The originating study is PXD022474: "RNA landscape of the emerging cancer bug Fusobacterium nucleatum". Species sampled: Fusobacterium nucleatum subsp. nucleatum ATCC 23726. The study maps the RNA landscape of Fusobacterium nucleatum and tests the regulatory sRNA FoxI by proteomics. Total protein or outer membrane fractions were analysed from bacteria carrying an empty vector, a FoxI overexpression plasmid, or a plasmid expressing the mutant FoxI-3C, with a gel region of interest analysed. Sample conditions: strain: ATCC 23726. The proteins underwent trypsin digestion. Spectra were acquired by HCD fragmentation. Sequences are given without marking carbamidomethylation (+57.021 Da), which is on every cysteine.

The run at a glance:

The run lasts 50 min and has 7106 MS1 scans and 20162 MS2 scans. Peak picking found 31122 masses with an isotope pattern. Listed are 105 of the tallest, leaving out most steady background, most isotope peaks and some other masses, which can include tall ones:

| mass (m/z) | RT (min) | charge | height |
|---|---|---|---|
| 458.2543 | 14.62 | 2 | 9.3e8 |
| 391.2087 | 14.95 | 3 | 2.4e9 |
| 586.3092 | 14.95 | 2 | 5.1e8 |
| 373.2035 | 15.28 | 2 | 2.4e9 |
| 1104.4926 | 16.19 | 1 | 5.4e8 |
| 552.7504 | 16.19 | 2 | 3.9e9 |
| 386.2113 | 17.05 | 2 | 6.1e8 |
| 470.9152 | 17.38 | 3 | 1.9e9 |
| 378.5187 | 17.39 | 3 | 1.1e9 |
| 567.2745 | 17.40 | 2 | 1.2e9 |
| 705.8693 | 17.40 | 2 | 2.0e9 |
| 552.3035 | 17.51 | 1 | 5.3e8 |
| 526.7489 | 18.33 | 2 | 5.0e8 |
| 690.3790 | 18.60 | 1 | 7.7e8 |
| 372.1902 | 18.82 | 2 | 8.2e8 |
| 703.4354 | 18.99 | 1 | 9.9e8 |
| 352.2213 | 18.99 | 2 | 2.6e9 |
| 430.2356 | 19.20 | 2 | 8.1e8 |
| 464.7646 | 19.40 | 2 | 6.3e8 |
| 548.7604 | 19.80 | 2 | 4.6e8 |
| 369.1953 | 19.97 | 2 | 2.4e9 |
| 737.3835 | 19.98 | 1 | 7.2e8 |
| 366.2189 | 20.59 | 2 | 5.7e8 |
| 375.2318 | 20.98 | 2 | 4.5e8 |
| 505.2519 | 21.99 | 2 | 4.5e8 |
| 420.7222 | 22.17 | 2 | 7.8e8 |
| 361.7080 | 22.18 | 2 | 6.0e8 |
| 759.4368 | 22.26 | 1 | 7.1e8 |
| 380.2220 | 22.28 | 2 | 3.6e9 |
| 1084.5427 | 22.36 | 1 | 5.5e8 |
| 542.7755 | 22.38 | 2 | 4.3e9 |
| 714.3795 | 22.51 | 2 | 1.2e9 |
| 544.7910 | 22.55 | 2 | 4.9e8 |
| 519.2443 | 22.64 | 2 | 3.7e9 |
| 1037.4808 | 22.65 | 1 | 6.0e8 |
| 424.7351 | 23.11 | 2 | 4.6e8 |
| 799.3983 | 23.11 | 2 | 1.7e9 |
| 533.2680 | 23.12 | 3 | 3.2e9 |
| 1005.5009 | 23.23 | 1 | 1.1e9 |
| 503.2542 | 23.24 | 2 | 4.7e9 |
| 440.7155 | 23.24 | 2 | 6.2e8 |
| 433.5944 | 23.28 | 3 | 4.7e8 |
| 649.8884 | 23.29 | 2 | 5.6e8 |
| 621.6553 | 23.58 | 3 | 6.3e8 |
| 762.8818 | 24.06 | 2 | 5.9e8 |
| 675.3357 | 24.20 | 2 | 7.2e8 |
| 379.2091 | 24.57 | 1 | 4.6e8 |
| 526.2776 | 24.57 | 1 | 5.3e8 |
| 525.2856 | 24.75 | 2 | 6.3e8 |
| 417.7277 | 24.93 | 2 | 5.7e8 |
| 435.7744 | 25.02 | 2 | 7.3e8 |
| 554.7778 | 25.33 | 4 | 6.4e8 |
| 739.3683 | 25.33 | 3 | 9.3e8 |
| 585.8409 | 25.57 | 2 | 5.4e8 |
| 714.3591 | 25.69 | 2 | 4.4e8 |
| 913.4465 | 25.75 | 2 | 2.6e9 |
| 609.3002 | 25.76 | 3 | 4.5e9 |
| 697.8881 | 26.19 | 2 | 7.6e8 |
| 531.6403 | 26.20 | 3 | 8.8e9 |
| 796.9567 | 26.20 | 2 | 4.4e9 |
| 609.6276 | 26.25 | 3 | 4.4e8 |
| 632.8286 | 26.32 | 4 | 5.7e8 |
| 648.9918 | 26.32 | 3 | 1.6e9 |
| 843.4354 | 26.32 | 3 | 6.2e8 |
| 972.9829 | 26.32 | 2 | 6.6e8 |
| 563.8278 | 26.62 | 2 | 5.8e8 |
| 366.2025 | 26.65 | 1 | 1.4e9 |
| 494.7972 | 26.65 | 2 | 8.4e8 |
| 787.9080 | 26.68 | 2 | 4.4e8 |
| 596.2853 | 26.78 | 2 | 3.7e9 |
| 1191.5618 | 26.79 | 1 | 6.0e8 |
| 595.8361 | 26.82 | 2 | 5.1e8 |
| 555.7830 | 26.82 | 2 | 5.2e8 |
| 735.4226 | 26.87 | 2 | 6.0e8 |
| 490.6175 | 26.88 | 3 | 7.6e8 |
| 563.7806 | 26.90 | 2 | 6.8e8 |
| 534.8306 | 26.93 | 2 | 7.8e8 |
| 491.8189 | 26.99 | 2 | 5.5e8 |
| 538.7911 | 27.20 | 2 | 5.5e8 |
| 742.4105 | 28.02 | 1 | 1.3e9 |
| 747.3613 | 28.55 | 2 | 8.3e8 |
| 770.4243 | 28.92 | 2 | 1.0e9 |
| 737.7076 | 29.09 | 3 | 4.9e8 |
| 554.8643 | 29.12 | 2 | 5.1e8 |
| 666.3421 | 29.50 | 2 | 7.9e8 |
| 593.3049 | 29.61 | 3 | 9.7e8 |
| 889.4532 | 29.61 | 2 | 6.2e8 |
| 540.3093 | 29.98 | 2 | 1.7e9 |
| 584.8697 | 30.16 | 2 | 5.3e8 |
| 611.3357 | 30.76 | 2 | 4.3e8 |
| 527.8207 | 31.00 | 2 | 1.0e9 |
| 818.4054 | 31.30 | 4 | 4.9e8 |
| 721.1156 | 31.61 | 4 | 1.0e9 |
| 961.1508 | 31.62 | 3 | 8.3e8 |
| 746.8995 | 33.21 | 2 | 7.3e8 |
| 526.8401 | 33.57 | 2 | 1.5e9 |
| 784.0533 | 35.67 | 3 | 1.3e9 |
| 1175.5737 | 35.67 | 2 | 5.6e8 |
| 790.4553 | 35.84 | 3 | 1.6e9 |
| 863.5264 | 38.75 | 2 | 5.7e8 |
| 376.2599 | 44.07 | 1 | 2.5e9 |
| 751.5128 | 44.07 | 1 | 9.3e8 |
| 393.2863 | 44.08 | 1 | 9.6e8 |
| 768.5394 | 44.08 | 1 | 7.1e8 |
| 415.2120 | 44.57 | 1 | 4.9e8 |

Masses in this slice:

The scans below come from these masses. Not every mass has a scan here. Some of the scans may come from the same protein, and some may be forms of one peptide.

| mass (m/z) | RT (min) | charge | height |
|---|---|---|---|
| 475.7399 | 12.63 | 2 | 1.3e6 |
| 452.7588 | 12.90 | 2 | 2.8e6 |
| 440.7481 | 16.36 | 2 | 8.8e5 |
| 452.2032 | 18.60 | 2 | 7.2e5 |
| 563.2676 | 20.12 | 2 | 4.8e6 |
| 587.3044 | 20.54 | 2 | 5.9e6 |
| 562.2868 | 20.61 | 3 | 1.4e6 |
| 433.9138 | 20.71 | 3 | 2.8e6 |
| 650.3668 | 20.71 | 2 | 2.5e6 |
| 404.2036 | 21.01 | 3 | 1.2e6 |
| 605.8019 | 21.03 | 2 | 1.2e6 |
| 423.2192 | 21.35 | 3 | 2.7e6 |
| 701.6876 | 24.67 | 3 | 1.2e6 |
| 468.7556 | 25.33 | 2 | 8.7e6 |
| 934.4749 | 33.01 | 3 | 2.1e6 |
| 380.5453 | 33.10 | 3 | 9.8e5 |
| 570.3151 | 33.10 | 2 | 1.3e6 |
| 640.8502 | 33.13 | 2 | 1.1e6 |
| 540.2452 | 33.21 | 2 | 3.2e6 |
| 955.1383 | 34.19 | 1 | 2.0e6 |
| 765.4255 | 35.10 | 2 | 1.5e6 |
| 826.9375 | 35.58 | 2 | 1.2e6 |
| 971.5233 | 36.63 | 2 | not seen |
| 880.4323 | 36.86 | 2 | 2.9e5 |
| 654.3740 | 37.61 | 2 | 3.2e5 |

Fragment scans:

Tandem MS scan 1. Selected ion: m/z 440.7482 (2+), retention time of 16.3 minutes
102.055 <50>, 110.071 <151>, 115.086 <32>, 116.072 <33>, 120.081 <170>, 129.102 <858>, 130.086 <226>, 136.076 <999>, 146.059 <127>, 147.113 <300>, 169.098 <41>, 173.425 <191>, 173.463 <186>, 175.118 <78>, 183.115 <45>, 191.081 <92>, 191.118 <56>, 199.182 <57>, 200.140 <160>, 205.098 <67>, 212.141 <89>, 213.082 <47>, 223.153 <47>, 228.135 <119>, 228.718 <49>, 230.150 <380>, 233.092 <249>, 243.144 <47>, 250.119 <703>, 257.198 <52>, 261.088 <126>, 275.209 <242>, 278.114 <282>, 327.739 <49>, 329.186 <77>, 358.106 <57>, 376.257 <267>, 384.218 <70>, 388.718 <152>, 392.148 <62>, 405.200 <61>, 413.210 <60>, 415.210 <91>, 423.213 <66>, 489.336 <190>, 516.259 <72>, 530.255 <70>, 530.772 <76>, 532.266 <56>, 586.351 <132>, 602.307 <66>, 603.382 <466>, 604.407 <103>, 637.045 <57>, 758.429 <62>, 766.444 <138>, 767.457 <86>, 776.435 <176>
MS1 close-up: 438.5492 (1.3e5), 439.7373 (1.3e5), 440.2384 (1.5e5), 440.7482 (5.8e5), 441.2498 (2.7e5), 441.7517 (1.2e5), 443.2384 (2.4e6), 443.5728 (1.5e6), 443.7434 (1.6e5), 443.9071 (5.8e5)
What each peak is:
129.102 → y_1-H2O
130.086 → y_1-NH3
136.076 → Imm-Y
147.113 → y_1
200.140 → int. NI-CO
212.141 → int. TK-H2O
228.135 → int. NI
230.150 → int. TK
250.119 → a_2
257.198 → y_2-H2O
261.088 → b_2-NH3
275.209 → y_2
278.114 → b_2
376.257 → y_3
489.336 → y_4
586.351 → y_5-NH3
603.382 → y_5
766.444 → y_6
Candidate peptides:
* NYNITKK (prob. 99%)
Source protein: M42 glutamyl aminopeptidase (yhfE, D5RA41)

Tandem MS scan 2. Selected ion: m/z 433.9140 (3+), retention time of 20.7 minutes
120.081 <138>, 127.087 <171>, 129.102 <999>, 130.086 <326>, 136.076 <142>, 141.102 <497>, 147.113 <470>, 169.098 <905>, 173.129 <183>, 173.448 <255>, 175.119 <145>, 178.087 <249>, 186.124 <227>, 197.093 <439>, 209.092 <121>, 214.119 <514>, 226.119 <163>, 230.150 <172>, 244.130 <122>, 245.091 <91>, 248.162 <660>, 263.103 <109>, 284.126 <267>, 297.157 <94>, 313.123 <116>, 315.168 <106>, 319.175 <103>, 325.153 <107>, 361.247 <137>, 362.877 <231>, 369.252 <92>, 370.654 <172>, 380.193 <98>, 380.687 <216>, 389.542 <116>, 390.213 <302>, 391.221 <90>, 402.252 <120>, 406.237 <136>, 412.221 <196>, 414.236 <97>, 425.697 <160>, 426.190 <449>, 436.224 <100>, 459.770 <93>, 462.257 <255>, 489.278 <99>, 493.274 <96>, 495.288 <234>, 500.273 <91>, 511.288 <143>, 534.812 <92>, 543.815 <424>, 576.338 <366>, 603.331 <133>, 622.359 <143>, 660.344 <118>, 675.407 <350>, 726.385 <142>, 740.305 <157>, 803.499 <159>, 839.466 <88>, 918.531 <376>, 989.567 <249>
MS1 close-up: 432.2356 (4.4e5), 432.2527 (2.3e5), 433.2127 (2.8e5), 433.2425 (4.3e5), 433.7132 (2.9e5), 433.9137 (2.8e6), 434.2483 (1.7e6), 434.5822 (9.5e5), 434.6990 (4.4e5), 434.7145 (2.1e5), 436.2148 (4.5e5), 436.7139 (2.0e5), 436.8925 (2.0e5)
What each peak is:
129.102 → y_1-H2O
130.086 → y_1-NH3
147.113 → y_1
186.124 → a_2
197.093 → b_2-NH3
214.119 → b_2
230.150 → y_2-H2O
248.162 → y_2
284.126 → int. PAD
315.168 → int. ADK
361.247 → y_3
362.877 → y_10+++
402.252 → y_7++
412.221 → int. PADK
414.236 → int. ADKV
459.770 → y_8++
495.288 → y_9++
511.288 → int. PADKV
534.812 → y_10-H2O++
543.815 → y_10++
576.338 → y_5
675.407 → y_6
803.499 → y_7
918.531 → y_8
989.567 → y_9
Candidate peptides:
* VNPADKVNTLTK (prob. 99%)
Source protein: Nucleotide sugar dehydrogenase (wbtE, D5RFH2)

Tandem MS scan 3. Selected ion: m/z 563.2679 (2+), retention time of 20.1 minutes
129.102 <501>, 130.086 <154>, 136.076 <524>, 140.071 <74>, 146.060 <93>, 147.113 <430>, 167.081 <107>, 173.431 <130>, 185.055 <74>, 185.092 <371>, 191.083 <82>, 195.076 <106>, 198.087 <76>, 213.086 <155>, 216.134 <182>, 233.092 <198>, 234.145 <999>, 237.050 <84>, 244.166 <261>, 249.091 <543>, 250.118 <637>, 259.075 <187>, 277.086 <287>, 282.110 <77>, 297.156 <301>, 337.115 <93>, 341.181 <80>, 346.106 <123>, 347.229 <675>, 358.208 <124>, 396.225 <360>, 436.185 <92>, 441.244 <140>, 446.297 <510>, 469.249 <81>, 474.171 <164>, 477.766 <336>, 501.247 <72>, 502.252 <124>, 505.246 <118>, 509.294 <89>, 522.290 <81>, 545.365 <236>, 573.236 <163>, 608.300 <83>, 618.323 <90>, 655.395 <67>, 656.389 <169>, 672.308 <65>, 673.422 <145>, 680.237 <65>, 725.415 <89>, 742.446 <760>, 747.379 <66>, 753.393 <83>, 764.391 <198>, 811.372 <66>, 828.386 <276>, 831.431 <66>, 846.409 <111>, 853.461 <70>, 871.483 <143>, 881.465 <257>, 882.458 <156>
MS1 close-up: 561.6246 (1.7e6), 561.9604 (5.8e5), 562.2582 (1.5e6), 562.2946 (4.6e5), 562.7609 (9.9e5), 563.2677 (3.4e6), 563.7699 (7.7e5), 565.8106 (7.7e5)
What each peak is: no assignments
Candidate peptides: unknown

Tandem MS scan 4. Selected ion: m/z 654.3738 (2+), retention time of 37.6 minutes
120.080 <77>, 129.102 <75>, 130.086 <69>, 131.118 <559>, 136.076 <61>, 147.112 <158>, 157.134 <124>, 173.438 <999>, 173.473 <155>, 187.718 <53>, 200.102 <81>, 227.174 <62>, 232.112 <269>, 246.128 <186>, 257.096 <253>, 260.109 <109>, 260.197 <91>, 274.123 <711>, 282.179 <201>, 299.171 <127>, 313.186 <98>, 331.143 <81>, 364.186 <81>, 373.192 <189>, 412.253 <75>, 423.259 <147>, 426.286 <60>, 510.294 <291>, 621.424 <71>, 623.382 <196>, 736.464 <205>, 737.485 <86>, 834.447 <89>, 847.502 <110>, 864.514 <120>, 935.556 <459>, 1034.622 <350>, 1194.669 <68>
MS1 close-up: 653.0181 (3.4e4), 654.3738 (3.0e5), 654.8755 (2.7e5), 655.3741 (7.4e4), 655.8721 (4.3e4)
What each peak is:
129.102 → y_1-H2O
130.086 → y_1-NH3
136.076 → Imm-Y
147.112 → y_1
200.102 → int. AQ
227.174 → int. IL
232.112 → int. CV-CO
246.128 → a_2
260.109 → int. CV
260.197 → y_2
274.123 → b_2
299.171 → int. VAQ
313.186 → int. AQI
331.143 → int. CVA
364.186 → int. LSY
373.192 → b_3
412.253 → int. VAQI
423.259 → y_3
510.294 → y_4
623.382 → y_5
736.464 → y_6
847.502 → y_7-NH3
864.514 → y_7
935.556 → y_8
1034.622 → y_9
1194.669 → y_10
Candidate peptides:
* LCVAQILSYIK (prob. 99%)
Source protein: M42 glutamyl aminopeptidase (yhfE, D5RA41)

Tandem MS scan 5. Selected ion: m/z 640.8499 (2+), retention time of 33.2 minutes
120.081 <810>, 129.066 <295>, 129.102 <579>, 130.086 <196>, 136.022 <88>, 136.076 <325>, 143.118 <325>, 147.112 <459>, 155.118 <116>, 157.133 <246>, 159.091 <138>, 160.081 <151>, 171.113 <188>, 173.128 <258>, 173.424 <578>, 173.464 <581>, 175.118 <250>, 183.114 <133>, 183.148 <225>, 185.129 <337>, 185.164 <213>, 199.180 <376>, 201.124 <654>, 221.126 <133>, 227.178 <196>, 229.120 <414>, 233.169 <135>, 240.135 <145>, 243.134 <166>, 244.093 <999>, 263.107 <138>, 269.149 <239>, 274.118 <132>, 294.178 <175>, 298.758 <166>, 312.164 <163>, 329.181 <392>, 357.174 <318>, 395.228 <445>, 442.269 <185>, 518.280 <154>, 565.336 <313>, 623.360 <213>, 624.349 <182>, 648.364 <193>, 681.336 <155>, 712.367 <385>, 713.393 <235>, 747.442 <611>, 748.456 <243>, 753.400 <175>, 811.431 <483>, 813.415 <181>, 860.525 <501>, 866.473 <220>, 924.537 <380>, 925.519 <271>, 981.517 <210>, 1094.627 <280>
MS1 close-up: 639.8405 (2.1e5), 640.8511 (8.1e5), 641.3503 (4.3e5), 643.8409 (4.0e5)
What each peak is:
120.081 → Imm-F
129.066 → b_2
129.102 → y_1-H2O
130.086 → y_1-NH3
147.112 → y_1
244.093 → b_3
294.178 → y_2
329.181 → a_4
357.174 → b_4
395.228 → y_3
565.336 → y_5
712.367 → y_6
747.442 → y_7-CH4SO
811.431 → y_7
860.525 → y_8-CH4SO
924.537 → y_8
Candidate peptides:
* GADILVM(ox)GLTFK (prob. 99%)
Source protein: Nucleotide sugar dehydrogenase (wbtE, D5RFH2)

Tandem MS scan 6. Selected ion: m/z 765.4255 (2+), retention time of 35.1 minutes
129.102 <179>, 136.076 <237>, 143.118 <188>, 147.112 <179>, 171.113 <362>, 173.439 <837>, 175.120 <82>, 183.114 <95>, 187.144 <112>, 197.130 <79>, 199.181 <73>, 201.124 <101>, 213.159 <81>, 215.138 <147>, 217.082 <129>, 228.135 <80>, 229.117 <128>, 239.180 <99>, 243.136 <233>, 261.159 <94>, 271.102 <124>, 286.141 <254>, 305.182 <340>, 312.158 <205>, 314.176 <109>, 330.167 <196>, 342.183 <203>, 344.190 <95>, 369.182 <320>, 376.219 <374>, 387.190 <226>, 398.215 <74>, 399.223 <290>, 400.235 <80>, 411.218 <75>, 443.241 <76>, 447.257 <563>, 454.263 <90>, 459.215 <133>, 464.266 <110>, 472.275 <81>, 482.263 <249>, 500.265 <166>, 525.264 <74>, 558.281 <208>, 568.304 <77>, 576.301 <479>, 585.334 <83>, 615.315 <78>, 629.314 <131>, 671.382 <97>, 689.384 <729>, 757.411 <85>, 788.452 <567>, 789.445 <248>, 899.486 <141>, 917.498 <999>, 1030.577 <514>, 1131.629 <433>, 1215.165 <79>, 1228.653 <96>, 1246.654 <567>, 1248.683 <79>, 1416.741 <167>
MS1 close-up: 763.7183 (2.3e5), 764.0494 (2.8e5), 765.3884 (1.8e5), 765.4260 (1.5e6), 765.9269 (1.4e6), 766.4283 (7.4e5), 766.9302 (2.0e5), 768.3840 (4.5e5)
What each peak is:
129.102 → y_1-H2O
143.118 → a_2
147.112 → y_1
171.113 → b_2
187.144 → int. TL-CO
197.130 → int. TL-H2O
201.124 → int. ID-CO
213.159 → int. VL
215.138 → int. TL
217.082 → int. DT
229.117 → int. ID
243.136 → int. LE
286.141 → int. GID
305.182 → y_3
312.158 → int. IDT-H2O
330.167 → int. IDT
376.219 → y_4
387.190 → int. GIDT
399.223 → b_4
447.257 → y_5
482.263 → b_5-H2O
576.301 → y_6
615.315 → y_12-NH3++
689.384 → y_7
788.452 → y_8
899.486 → y_9-H2O
917.498 → y_9
1030.577 → y_10
1131.629 → y_11
1228.653 → y_12-H2O
1246.654 → y_12
Candidate peptides:
* IGIDTLEVLEAAGTK (prob. 90%)
* LGIDTLEVLEAAGTK (prob. 10%)
The I/L forms fit the peaks equally well.
Source protein: Nucleotide sugar dehydrogenase (wbtE, D5RFH2)

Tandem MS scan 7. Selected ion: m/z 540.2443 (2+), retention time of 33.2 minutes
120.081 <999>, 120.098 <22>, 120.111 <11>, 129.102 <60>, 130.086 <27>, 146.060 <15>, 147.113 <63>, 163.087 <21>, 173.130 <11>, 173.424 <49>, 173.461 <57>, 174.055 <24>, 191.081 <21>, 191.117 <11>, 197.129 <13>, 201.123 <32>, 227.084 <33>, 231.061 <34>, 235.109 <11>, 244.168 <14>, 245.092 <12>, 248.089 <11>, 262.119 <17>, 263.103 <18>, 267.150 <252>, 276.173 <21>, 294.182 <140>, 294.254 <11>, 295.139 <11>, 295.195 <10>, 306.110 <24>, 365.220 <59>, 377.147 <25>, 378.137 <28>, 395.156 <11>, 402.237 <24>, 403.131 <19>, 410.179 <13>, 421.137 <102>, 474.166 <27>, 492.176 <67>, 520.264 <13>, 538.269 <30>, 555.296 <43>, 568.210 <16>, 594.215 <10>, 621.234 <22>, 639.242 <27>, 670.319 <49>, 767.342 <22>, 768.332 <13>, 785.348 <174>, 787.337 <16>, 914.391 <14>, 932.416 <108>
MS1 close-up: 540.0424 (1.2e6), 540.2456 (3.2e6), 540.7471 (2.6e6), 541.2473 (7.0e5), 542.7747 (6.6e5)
What each peak is: no assignments
Candidate peptides: no confident match

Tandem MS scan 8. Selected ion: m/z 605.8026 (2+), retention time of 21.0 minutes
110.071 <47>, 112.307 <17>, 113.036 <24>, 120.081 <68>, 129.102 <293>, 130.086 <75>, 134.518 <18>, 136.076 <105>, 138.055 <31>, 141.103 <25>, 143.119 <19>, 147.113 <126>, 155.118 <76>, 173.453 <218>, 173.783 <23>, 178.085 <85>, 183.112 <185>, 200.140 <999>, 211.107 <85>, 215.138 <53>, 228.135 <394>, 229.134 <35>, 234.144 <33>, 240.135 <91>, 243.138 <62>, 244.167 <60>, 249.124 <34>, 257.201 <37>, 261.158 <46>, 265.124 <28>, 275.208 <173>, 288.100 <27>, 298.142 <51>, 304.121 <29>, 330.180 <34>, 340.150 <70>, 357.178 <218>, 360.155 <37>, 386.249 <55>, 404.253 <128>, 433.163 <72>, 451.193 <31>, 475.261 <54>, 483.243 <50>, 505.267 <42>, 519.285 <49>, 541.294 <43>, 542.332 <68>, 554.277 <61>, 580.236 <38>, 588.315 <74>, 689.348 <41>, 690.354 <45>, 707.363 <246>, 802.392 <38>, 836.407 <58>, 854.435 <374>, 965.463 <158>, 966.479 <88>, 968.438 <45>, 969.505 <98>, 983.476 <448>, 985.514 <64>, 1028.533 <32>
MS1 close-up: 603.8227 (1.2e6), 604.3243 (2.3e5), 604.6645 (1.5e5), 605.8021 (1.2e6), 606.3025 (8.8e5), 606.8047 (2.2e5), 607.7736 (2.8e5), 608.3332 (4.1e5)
What each peak is:
120.081 → Imm-F
129.102 → y_1-H2O
130.086 → y_1-NH3
147.113 → y_1
200.140 → a_2
211.107 → b_2-NH3
228.135 → b_2
249.124 → int. FT
257.201 → y_2-H2O
275.208 → y_2
340.150 → b_3-NH3
357.178 → b_3
386.249 → y_3-H2O
404.253 → y_3
483.243 → y_8-H2O++
519.285 → y_4
689.348 → y_6-H2O
707.363 → y_6
836.407 → y_7-H2O
854.435 → y_7
965.463 → y_8-H2O
983.476 → y_8
Candidate peptides:
* NLEFTSDEKK (prob. 99%)
Source protein: Nucleotide sugar dehydrogenase (wbtE, D5RFH2)

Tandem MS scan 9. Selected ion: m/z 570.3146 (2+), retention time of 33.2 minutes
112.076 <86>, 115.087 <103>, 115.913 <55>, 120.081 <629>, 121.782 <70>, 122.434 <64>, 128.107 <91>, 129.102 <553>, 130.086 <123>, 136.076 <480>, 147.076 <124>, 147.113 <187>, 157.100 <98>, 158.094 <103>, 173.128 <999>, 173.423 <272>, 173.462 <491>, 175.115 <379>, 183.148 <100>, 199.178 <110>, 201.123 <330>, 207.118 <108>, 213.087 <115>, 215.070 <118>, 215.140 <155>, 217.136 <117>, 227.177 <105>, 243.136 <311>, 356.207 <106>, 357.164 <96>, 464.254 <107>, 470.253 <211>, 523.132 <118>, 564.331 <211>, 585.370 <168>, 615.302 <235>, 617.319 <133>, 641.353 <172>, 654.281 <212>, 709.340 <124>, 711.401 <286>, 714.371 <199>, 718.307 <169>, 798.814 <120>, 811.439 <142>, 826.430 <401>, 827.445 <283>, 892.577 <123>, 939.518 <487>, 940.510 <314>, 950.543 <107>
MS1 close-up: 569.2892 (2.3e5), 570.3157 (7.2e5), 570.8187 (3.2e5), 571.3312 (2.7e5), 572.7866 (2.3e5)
What each peak is:
120.081 → Imm-F
158.094 → y_1-NH3
173.128 → a_2
201.123 → b_2
356.207 → y_5++
470.253 → y_7++
564.331 → y_4
711.401 → y_5
826.430 → y_6
939.518 → y_7
Candidate peptides:
* SILDFFNKR (prob. 95%)
Source protein: DNA replication and repair protein RecF (recF, D5RE76)

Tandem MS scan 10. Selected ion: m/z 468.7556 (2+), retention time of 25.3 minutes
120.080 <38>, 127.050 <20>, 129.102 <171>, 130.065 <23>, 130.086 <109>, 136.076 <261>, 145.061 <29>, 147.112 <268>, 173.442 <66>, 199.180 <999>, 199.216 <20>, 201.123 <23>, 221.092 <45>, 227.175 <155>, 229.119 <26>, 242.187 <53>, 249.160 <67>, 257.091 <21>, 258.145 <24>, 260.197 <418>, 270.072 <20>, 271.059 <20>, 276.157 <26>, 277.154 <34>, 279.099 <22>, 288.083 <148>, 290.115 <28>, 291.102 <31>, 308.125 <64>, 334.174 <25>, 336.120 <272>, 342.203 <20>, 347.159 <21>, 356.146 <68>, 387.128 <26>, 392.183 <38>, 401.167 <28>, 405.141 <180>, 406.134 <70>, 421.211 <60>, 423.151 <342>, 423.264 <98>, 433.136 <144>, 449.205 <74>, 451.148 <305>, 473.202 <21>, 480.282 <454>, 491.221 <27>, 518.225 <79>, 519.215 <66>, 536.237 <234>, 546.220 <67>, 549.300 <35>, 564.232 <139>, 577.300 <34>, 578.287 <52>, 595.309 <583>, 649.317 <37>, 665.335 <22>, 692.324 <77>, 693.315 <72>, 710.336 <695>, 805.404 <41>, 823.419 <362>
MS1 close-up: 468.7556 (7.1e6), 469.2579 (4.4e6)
What each peak is:
129.102 → y_1-H2O
130.086 → y_1-NH3
136.076 → Imm-Y
147.112 → y_1
199.180 → a_2
201.123 → int. LD-CO
221.092 → int. GY
227.175 → b_2
229.119 → int. LD
242.187 → y_2-H2O
249.160 → int. YI-CO
260.197 → y_2
277.154 → int. YI
288.083 → int. DN(deam)G
334.174 → int. GYI
336.120 → int. N(deam)GY
342.203 → b_3
347.159 → y_6-NH3++
401.167 → int. LDN(deam)G
423.264 → y_3
449.205 → int. N(deam)GYI
451.148 → int. DN(deam)GY
480.282 → y_4
578.287 → y_5-NH3
595.309 → y_5
692.324 → y_6-H2O
693.315 → y_6-NH3
710.336 → y_6
805.404 → y_7-H2O
823.419 → y_7
Candidate peptides:
* ILDN(deam)GYIK (prob. 99%)
Source protein: M42 glutamyl aminopeptidase (yhfE, D5RA41)

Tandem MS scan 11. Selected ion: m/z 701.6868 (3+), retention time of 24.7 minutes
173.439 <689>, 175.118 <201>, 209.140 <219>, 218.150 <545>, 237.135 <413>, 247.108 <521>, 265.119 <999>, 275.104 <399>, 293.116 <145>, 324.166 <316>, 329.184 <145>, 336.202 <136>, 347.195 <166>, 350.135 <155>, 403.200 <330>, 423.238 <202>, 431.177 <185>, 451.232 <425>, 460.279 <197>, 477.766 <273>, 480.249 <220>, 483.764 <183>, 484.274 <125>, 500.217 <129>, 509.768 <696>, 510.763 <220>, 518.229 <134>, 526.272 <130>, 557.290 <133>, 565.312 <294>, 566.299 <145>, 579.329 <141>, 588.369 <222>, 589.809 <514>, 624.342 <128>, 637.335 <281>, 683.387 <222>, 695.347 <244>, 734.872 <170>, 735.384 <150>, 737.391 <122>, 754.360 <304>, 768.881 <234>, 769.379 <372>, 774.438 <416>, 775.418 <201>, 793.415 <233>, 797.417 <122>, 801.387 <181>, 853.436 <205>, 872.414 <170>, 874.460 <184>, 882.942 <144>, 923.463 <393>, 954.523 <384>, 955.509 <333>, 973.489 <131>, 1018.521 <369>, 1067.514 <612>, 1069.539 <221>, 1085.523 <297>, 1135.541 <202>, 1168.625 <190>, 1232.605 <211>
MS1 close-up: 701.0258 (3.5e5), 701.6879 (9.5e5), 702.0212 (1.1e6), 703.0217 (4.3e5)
What each peak is:
218.150 → y_2
265.119 → a_2
275.104 → b_2-H2O
293.116 → b_2
324.166 → int. SVH
329.184 → y_3-H2O
336.202 → int. VHV
347.195 → y_3
350.135 → b_3
423.238 → int. VSVH
451.232 → int. HVVD
460.279 → y_4
477.766 → y_9-CH4SO++
509.768 → y_9++
518.229 → b_5-H2O
588.369 → y_5
734.872 → y_13++
754.360 → b_7-H2O
774.438 → y_7
775.418 → y_14-H2O++
853.436 → b_8-H2O
954.523 → y_9-CH4SO
1018.521 → y_9
1067.514 → b_10-H2O
1085.523 → b_10
1168.625 → y_11-CH4SO
1232.605 → y_11
Candidate peptides:
* EYGVSVHVVDPM(ox)ADKIEAK (prob. 99%)
Source protein: Nucleotide sugar dehydrogenase (wbtE, D5RFH2)

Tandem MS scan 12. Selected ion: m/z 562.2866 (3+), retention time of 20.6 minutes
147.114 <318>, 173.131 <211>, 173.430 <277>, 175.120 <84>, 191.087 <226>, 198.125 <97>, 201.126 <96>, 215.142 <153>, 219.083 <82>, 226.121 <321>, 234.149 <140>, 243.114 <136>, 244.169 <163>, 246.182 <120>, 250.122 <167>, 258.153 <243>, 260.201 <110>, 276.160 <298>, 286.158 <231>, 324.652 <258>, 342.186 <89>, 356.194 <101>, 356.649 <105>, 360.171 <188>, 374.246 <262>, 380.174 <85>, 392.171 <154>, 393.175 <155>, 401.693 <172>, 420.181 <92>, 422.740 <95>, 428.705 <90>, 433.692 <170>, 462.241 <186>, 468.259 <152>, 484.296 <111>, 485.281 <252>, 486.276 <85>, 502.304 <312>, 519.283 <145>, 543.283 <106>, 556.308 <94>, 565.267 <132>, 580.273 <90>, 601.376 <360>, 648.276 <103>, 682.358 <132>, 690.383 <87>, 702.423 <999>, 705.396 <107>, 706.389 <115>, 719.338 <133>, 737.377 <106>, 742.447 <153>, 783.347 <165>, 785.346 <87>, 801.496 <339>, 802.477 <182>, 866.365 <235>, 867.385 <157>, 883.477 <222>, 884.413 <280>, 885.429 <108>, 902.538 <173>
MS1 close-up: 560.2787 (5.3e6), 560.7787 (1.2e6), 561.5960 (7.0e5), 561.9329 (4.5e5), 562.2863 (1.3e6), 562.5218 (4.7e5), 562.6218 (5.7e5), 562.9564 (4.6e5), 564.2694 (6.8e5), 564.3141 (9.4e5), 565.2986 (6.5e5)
What each peak is:
147.114 → y_1
191.087 → a_2
219.083 → b_2
243.114 → int. GNA
260.201 → y_2
356.649 → b_7++
374.246 → y_3
380.174 → int. GQHG
392.171 → b_8++
433.692 → b_9-H2O++
484.296 → y_4-H2O
485.281 → y_4-NH3
502.304 → y_4
601.376 → y_5
702.423 → y_6
705.396 → y_13++
783.347 → b_8
801.496 → y_7
866.365 → b_9-H2O
902.538 → y_8
Candidate peptides:
* M(ox)AGQHGNATVTVQNLK (prob. 99%)
Source protein: Large ribosomal subunit protein uL3 (rplC, Q8RIF5)

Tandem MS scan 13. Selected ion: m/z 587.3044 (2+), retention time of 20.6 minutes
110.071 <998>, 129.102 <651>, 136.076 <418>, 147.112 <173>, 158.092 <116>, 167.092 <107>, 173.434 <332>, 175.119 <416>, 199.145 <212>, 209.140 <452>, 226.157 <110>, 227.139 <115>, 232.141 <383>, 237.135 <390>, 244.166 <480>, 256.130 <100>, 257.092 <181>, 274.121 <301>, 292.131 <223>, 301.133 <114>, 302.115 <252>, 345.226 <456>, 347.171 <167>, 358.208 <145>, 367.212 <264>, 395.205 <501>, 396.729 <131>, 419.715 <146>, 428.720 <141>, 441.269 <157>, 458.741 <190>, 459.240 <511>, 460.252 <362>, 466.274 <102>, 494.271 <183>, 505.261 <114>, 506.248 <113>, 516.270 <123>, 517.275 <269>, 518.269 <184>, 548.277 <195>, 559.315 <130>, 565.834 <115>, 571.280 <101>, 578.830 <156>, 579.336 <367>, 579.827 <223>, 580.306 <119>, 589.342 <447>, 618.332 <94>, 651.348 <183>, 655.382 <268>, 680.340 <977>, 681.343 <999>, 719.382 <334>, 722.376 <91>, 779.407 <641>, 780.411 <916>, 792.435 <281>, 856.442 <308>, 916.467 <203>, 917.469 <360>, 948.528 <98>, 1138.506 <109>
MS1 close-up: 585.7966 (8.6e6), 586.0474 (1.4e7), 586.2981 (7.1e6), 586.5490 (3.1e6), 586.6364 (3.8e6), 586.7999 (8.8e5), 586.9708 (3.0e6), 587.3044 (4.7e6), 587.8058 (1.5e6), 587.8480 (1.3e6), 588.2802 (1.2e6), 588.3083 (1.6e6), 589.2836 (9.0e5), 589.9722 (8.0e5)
What each peak is:
110.071 → Imm-H
136.076 → Imm-Y
158.092 → y_1-NH3
175.119 → y_1
345.226 → y_3
367.212 → a_4
395.205 → b_4
458.741 → y_8++
460.252 → y_4
494.271 → b_5
517.275 → y_5
680.340 → y_6
779.407 → y_7
916.467 → y_8
Candidate peptides:
* ASVHVYGDVAR (prob. 99%)
Source protein: M42 glutamyl aminopeptidase (yhfE, D5RA41)

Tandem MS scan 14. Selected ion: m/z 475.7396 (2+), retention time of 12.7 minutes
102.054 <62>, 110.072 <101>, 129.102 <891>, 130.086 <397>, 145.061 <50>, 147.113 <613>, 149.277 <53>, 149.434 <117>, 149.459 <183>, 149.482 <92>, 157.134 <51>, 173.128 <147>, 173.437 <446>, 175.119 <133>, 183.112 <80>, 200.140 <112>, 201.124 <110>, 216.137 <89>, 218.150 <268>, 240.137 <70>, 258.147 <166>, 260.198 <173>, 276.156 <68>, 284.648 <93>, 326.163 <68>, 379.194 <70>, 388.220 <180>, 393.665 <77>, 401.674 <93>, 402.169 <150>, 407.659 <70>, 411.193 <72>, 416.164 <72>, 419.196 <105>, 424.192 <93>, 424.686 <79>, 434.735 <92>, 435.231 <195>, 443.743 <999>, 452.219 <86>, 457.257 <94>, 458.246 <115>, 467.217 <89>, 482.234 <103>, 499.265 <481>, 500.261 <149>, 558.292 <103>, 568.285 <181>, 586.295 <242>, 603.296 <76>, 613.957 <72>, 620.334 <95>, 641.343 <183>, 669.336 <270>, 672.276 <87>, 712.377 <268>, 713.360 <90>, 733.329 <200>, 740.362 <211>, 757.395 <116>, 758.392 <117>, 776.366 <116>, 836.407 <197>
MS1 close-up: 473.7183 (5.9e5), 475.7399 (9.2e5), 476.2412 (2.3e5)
What each peak is:
129.102 → y_1-H2O
130.086 → y_1-NH3
147.113 → y_1
200.140 → y_2-H2O
201.124 → y_2-NH3
218.150 → y_2
284.648 → b_5-H2O++
388.220 → y_4-CH4SO
443.743 → precursor-CH4SO++
452.219 → y_4
482.234 → b_4-NH3
499.265 → b_4
568.285 → b_5-H2O
586.295 → b_5
669.336 → b_6-CH4SO
733.329 → b_6
776.366 → y_7-H2O
Candidate peptides:
* RINDSM(ox)AK (prob. 98%)
Source protein: Nucleotide sugar dehydrogenase (wbtE, D5RFH2)

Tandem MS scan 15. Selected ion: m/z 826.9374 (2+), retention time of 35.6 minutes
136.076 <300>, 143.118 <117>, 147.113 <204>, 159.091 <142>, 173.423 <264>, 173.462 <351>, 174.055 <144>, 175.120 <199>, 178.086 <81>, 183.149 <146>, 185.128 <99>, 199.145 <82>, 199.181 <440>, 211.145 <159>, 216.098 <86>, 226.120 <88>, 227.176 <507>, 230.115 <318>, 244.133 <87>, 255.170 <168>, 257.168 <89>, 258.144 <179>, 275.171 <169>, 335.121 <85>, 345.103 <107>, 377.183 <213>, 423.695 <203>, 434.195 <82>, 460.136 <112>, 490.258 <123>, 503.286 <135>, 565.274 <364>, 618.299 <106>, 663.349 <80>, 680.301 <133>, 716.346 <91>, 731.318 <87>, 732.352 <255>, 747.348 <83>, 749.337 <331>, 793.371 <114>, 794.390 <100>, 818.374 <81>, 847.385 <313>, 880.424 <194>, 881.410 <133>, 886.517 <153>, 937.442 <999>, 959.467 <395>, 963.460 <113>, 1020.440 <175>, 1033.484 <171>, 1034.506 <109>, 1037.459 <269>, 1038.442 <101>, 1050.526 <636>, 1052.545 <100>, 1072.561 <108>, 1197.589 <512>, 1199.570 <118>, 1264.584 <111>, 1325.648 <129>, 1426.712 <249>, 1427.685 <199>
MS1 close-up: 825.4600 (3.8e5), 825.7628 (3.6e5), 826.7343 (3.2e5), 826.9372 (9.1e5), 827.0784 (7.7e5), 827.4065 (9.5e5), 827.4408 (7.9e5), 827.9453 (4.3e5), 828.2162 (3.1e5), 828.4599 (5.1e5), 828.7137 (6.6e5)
What each peak is:
175.120 → y_1
199.181 → a_2
227.176 → b_2
258.144 → int. LGS
377.183 → int. TQF
565.274 → y_4
680.301 → y_5
880.424 → y_7
937.442 → y_8
1050.526 → y_9
1197.589 → y_10
1325.648 → y_11
1426.712 → y_12
Candidate peptides:
* IITQFLGSLDNFER (prob. 99%)
Source protein: Protein GrpE (grpE, Q8RH07)
Likely also present: DKWGDFPIIAAGGIWDNDDIQK/3 at m/z 825.41, with y_1 147.113, y_2 275.171, y_4 503.286, y_6 732.352, y_7 847.385, b_8 959.467

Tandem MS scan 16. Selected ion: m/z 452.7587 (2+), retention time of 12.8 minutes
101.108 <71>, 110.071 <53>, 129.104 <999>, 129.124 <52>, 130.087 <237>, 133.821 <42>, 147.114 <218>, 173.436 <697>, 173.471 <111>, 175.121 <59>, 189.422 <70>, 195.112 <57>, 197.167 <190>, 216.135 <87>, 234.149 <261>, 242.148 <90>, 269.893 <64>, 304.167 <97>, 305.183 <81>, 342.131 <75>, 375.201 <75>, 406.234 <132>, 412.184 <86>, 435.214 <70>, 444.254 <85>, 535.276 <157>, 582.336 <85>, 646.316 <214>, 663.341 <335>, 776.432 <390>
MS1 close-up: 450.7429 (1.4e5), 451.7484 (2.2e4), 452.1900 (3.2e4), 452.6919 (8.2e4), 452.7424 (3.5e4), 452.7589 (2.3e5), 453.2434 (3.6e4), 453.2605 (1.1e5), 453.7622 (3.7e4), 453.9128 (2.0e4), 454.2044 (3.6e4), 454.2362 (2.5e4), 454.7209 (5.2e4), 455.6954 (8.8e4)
What each peak is:
101.108 → a_1
129.104 → y_1-H2O
130.087 → y_1-NH3
147.114 → y_1
216.135 → y_2-H2O
234.149 → y_2
305.183 → y_3
406.234 → y_4
444.254 → precursor-NH3++
535.276 → y_5
582.336 → b_5-H2O
646.316 → y_6-NH3
663.341 → y_6
776.432 → y_7
Candidate peptides:
* KLQETASK (prob. 99%)
Source protein: M42 glutamyl aminopeptidase (yhfE, D5RA41)

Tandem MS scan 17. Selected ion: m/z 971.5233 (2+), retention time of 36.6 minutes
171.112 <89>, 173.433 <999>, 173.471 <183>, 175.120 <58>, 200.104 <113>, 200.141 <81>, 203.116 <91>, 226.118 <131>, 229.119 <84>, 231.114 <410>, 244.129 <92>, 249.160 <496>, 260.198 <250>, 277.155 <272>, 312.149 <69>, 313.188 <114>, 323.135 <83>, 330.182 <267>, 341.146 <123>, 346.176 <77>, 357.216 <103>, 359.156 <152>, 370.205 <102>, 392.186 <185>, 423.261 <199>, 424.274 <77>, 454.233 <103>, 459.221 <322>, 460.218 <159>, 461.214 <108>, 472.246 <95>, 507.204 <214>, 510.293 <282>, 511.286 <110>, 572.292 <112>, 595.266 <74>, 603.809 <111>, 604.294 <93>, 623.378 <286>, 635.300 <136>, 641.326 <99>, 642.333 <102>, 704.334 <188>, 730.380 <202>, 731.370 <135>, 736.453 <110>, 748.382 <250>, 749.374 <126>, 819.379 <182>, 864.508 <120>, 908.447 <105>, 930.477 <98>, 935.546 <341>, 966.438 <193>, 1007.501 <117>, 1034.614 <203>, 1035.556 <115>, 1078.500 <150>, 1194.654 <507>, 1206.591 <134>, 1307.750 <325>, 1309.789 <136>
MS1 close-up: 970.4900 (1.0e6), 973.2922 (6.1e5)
Compared with scan 4, this peptide measures about 634.30 Da heavier. Shared peaks include that scan's y_3, y_4, y_5, y_6, y_7, y_8, y_9 and y_10. Shifted by that mass: that scan's b_3 to 1007.501 (b_8 here).
What each peak is:
171.112 → int. VA
200.104 → int. AQ
229.119 → int. LD
244.129 → int. DK
249.160 → a_2
260.198 → y_2
277.155 → b_2
313.188 → int. AQI
357.216 → int. DKL
359.156 → int. DDK
392.186 → b_3
423.261 → y_3
507.204 → b_4
510.293 → y_4
623.378 → y_5
635.300 → b_5
730.380 → b_6-H2O
731.370 → b_6-NH3
736.453 → y_6
748.382 → b_6
864.508 → y_7
935.546 → y_8
1007.501 → b_8
1034.614 → y_9
1194.654 → y_10
1206.591 → b_10
1307.750 → y_11
Candidate peptides:
* YLDDKLCVAQILSYIK (prob. 99%)
Source protein: M42 glutamyl aminopeptidase (yhfE, D5RA41)

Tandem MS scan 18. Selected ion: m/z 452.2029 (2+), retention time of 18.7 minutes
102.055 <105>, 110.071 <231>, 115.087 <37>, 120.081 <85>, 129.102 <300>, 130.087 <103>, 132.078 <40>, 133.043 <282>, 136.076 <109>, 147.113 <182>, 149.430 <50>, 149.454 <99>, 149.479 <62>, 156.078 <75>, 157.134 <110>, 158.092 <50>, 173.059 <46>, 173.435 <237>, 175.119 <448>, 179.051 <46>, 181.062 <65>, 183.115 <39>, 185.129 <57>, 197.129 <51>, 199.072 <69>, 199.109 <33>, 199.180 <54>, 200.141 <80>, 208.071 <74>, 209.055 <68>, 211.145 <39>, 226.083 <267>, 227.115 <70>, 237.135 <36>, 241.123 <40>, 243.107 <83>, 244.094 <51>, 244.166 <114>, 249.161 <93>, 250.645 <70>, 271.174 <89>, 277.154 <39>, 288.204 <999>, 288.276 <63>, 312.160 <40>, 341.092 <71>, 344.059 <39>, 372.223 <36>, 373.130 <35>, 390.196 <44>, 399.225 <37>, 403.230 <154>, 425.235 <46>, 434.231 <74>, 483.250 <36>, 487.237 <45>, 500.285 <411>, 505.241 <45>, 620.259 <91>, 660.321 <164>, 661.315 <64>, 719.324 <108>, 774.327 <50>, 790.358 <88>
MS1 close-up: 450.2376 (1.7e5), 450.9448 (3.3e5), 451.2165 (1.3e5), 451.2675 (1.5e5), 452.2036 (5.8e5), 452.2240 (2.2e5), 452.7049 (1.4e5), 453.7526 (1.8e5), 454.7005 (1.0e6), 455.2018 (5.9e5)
What each peak is:
102.055 → a_1
133.043 → Imm-C(cam)
158.092 → y_1-NH3
175.119 → y_1
226.083 → b_2-H2O
244.094 → b_2
250.645 → y_4++
271.174 → y_2-NH3
288.204 → y_2
403.230 → y_3
500.285 → y_4
660.321 → y_5
Candidate peptides:
* ENCPDLR (prob. 99%)
Source protein: Nucleotide sugar dehydrogenase (wbtE, D5RFH2)

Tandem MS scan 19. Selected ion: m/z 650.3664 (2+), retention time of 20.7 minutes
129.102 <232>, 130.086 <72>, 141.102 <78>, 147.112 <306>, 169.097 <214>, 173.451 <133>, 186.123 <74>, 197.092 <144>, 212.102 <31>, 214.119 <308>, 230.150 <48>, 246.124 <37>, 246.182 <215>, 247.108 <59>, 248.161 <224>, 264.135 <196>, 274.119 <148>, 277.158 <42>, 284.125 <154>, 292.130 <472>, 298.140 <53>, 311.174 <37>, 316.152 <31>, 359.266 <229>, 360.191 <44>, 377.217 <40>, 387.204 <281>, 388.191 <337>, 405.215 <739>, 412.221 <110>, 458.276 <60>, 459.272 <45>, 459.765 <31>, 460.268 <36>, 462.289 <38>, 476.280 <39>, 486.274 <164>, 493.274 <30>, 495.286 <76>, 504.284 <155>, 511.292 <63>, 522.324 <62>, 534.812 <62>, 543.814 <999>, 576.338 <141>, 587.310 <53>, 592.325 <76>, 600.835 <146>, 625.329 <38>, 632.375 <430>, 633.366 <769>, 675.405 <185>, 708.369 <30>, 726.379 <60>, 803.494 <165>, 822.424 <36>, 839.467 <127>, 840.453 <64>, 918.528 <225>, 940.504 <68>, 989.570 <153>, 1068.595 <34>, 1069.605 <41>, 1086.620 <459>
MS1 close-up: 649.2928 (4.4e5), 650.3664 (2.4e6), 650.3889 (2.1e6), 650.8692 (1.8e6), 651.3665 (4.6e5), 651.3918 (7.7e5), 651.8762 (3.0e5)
The same neutral mass as scan 2, at another charge and at about the same time. Shared peaks include scan 2's y_5, y_6, y_7, y_8, y_8++, y_9, y_9++ and y_10++.
What each peak is:
129.102 → y_1-H2O
130.086 → y_1-NH3
141.102 → int. PA-CO
147.112 → y_1
169.097 → int. PA
186.123 → a_2
197.092 → b_2-NH3
212.102 → int. NP
214.119 → b_2
230.150 → y_2-H2O
248.161 → y_2
284.125 → int. PAD
311.174 → b_3
412.221 → int. PADK
459.765 → y_8++
460.268 → y_8++ isotope
462.289 → y_4
486.274 → y_9-H2O++
495.286 → y_9++
511.292 → int. PADKV
534.812 → y_10-H2O++
543.814 → y_10++
576.338 → y_5
592.325 → y_11-NH3++
600.835 → y_11++
625.329 → b_6
675.405 → y_6
803.494 → y_7
918.528 → y_8
989.570 → y_9
1068.595 → y_10-H2O
1069.605 → y_10-NH3
1086.620 → y_10
Candidate peptides:
* VNPADKVNTLTK (prob. 99%)
Source protein: Nucleotide sugar dehydrogenase (wbtE, D5RFH2)

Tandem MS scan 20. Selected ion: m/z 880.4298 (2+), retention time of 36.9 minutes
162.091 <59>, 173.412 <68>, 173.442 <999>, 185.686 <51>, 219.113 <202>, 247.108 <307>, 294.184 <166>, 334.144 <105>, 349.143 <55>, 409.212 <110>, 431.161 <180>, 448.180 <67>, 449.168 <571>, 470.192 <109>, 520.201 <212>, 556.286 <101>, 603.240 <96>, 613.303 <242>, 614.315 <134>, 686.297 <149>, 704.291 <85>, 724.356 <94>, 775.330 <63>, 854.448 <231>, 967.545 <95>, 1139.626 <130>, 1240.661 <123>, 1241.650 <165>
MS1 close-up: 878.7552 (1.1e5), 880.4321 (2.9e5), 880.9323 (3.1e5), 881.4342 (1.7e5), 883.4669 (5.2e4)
What each peak is:
162.091 → a_1
219.113 → a_2
247.108 → b_2
294.184 → y_2
334.144 → b_3
409.212 → y_3
431.161 → b_4-H2O
449.168 → b_4
520.201 → b_5
556.286 → y_4
603.240 → b_6-H2O
613.303 → y_5
704.291 → b_7-H2O
775.330 → b_8-H2O
854.448 → y_7
967.545 → y_8
1139.626 → y_10
1240.661 → y_11
Candidate peptides:
* (+26)-YGSDATTAILQGFDFK (prob. 90%)
Source protein: M42 glutamyl aminopeptidase (yhfE, D5RA41)

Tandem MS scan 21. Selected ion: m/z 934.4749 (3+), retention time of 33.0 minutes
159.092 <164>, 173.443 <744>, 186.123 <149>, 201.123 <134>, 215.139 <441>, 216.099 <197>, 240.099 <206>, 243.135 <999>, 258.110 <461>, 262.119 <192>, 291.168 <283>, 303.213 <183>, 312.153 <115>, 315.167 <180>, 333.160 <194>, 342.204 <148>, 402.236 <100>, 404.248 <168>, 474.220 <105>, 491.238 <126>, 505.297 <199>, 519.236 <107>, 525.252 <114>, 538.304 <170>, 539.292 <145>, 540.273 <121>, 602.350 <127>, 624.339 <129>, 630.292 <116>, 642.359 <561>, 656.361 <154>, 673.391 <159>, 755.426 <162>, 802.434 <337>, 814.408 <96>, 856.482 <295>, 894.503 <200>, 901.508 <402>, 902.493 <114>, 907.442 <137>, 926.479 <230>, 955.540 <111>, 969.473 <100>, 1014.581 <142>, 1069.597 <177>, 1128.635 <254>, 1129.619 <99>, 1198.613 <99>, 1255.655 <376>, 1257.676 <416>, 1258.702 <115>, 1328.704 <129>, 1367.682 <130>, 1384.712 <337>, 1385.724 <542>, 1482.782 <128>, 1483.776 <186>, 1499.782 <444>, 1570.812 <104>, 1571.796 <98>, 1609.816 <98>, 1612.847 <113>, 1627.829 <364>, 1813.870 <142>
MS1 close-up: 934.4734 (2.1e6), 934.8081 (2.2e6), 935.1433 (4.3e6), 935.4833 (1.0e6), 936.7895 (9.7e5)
What each peak is:
159.092 → Imm-W
186.123 → y_2-H2O
201.123 → int. VT
215.139 → a_2
216.099 → int. TN
243.135 → b_2
262.119 → int. GGF
291.168 → y_3
315.167 → int. VTN
342.204 → b_3
404.248 → y_4
505.297 → y_5
539.292 → b_5-H2O
540.273 → b_5-NH3
624.339 → y_6-H2O
642.359 → y_6
656.361 → b_6
814.408 → y_16++
856.482 → y_8
907.442 → y_17++
955.540 → y_9
1069.597 → y_10
1255.655 → y_12
1367.682 → y_13-NH3
1384.712 → y_13
1385.724 → y_13 isotope
1483.776 → y_14
1570.812 → y_15
1609.816 → y_16-H2O
1627.829 → y_16
Candidate peptides:
* LEVTNVGGFAWGSVEGENVTIHTISGK (prob. 99%)
Source protein: M42 glutamyl aminopeptidase (yhfE, D5RA41)

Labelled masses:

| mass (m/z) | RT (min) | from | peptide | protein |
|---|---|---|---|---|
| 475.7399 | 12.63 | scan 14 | RINDSM(ox)AK | wbtE |
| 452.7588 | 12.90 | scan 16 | KLQETASK | yhfE |
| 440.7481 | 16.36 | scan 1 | NYNITKK | yhfE |
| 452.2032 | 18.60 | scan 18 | ENCPDLR | wbtE |
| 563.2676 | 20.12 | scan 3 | unknown | - |
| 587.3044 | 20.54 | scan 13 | ASVHVYGDVAR | yhfE |
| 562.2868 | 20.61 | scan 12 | M(ox)AGQHGNATVTVQNLK | rplC |
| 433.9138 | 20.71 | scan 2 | VNPADKVNTLTK | wbtE |
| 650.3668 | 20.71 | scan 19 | VNPADKVNTLTK | wbtE |
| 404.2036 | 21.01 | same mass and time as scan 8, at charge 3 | NLEFTSDEKK | wbtE |
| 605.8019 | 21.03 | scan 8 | NLEFTSDEKK | wbtE |
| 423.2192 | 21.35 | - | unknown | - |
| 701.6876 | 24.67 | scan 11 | EYGVSVHVVDPM(ox)ADKIEAK | wbtE |
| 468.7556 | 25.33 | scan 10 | ILDN(deam)GYIK | yhfE |
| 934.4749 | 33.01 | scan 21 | LEVTNVGGFAWGSVEGENVTIHTISGK | yhfE |
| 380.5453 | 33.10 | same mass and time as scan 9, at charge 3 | SILDFFNKR | recF |
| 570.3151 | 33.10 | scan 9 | SILDFFNKR | recF |
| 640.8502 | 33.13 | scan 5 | GADILVM(ox)GLTFK | wbtE |
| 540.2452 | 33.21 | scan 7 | unknown | - |
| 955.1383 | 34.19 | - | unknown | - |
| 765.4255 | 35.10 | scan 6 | IGIDTLEVLEAAGTK | wbtE |
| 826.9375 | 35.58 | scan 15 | IITQFLGSLDNFER | grpE |
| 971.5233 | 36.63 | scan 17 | YLDDKLCVAQILSYIK | yhfE |
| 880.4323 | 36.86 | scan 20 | (+26)-YGSDATTAILQGFDFK | yhfE |
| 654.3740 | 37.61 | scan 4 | LCVAQILSYIK | yhfE |

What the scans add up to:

- Scans 1, 4, 10, 13, 16, 17, 20 and 21: 8 peptides of M42 glutamyl aminopeptidase (yhfE, D5RA41). These scans cover residues 43-49, 87-113, 124-134, 176-183, 186-201, 276-283 and 296-311 of its 344 residues.
- Scans 2, 5, 6, 8, 11, 14, 18 and 19: 7 peptides of Nucleotide sugar dehydrogenase (wbtE, D5RFH2). These scans cover residues 63-72, 155-166, 231-245, 287-294, 313-331 and 344-362 of its 432 residues.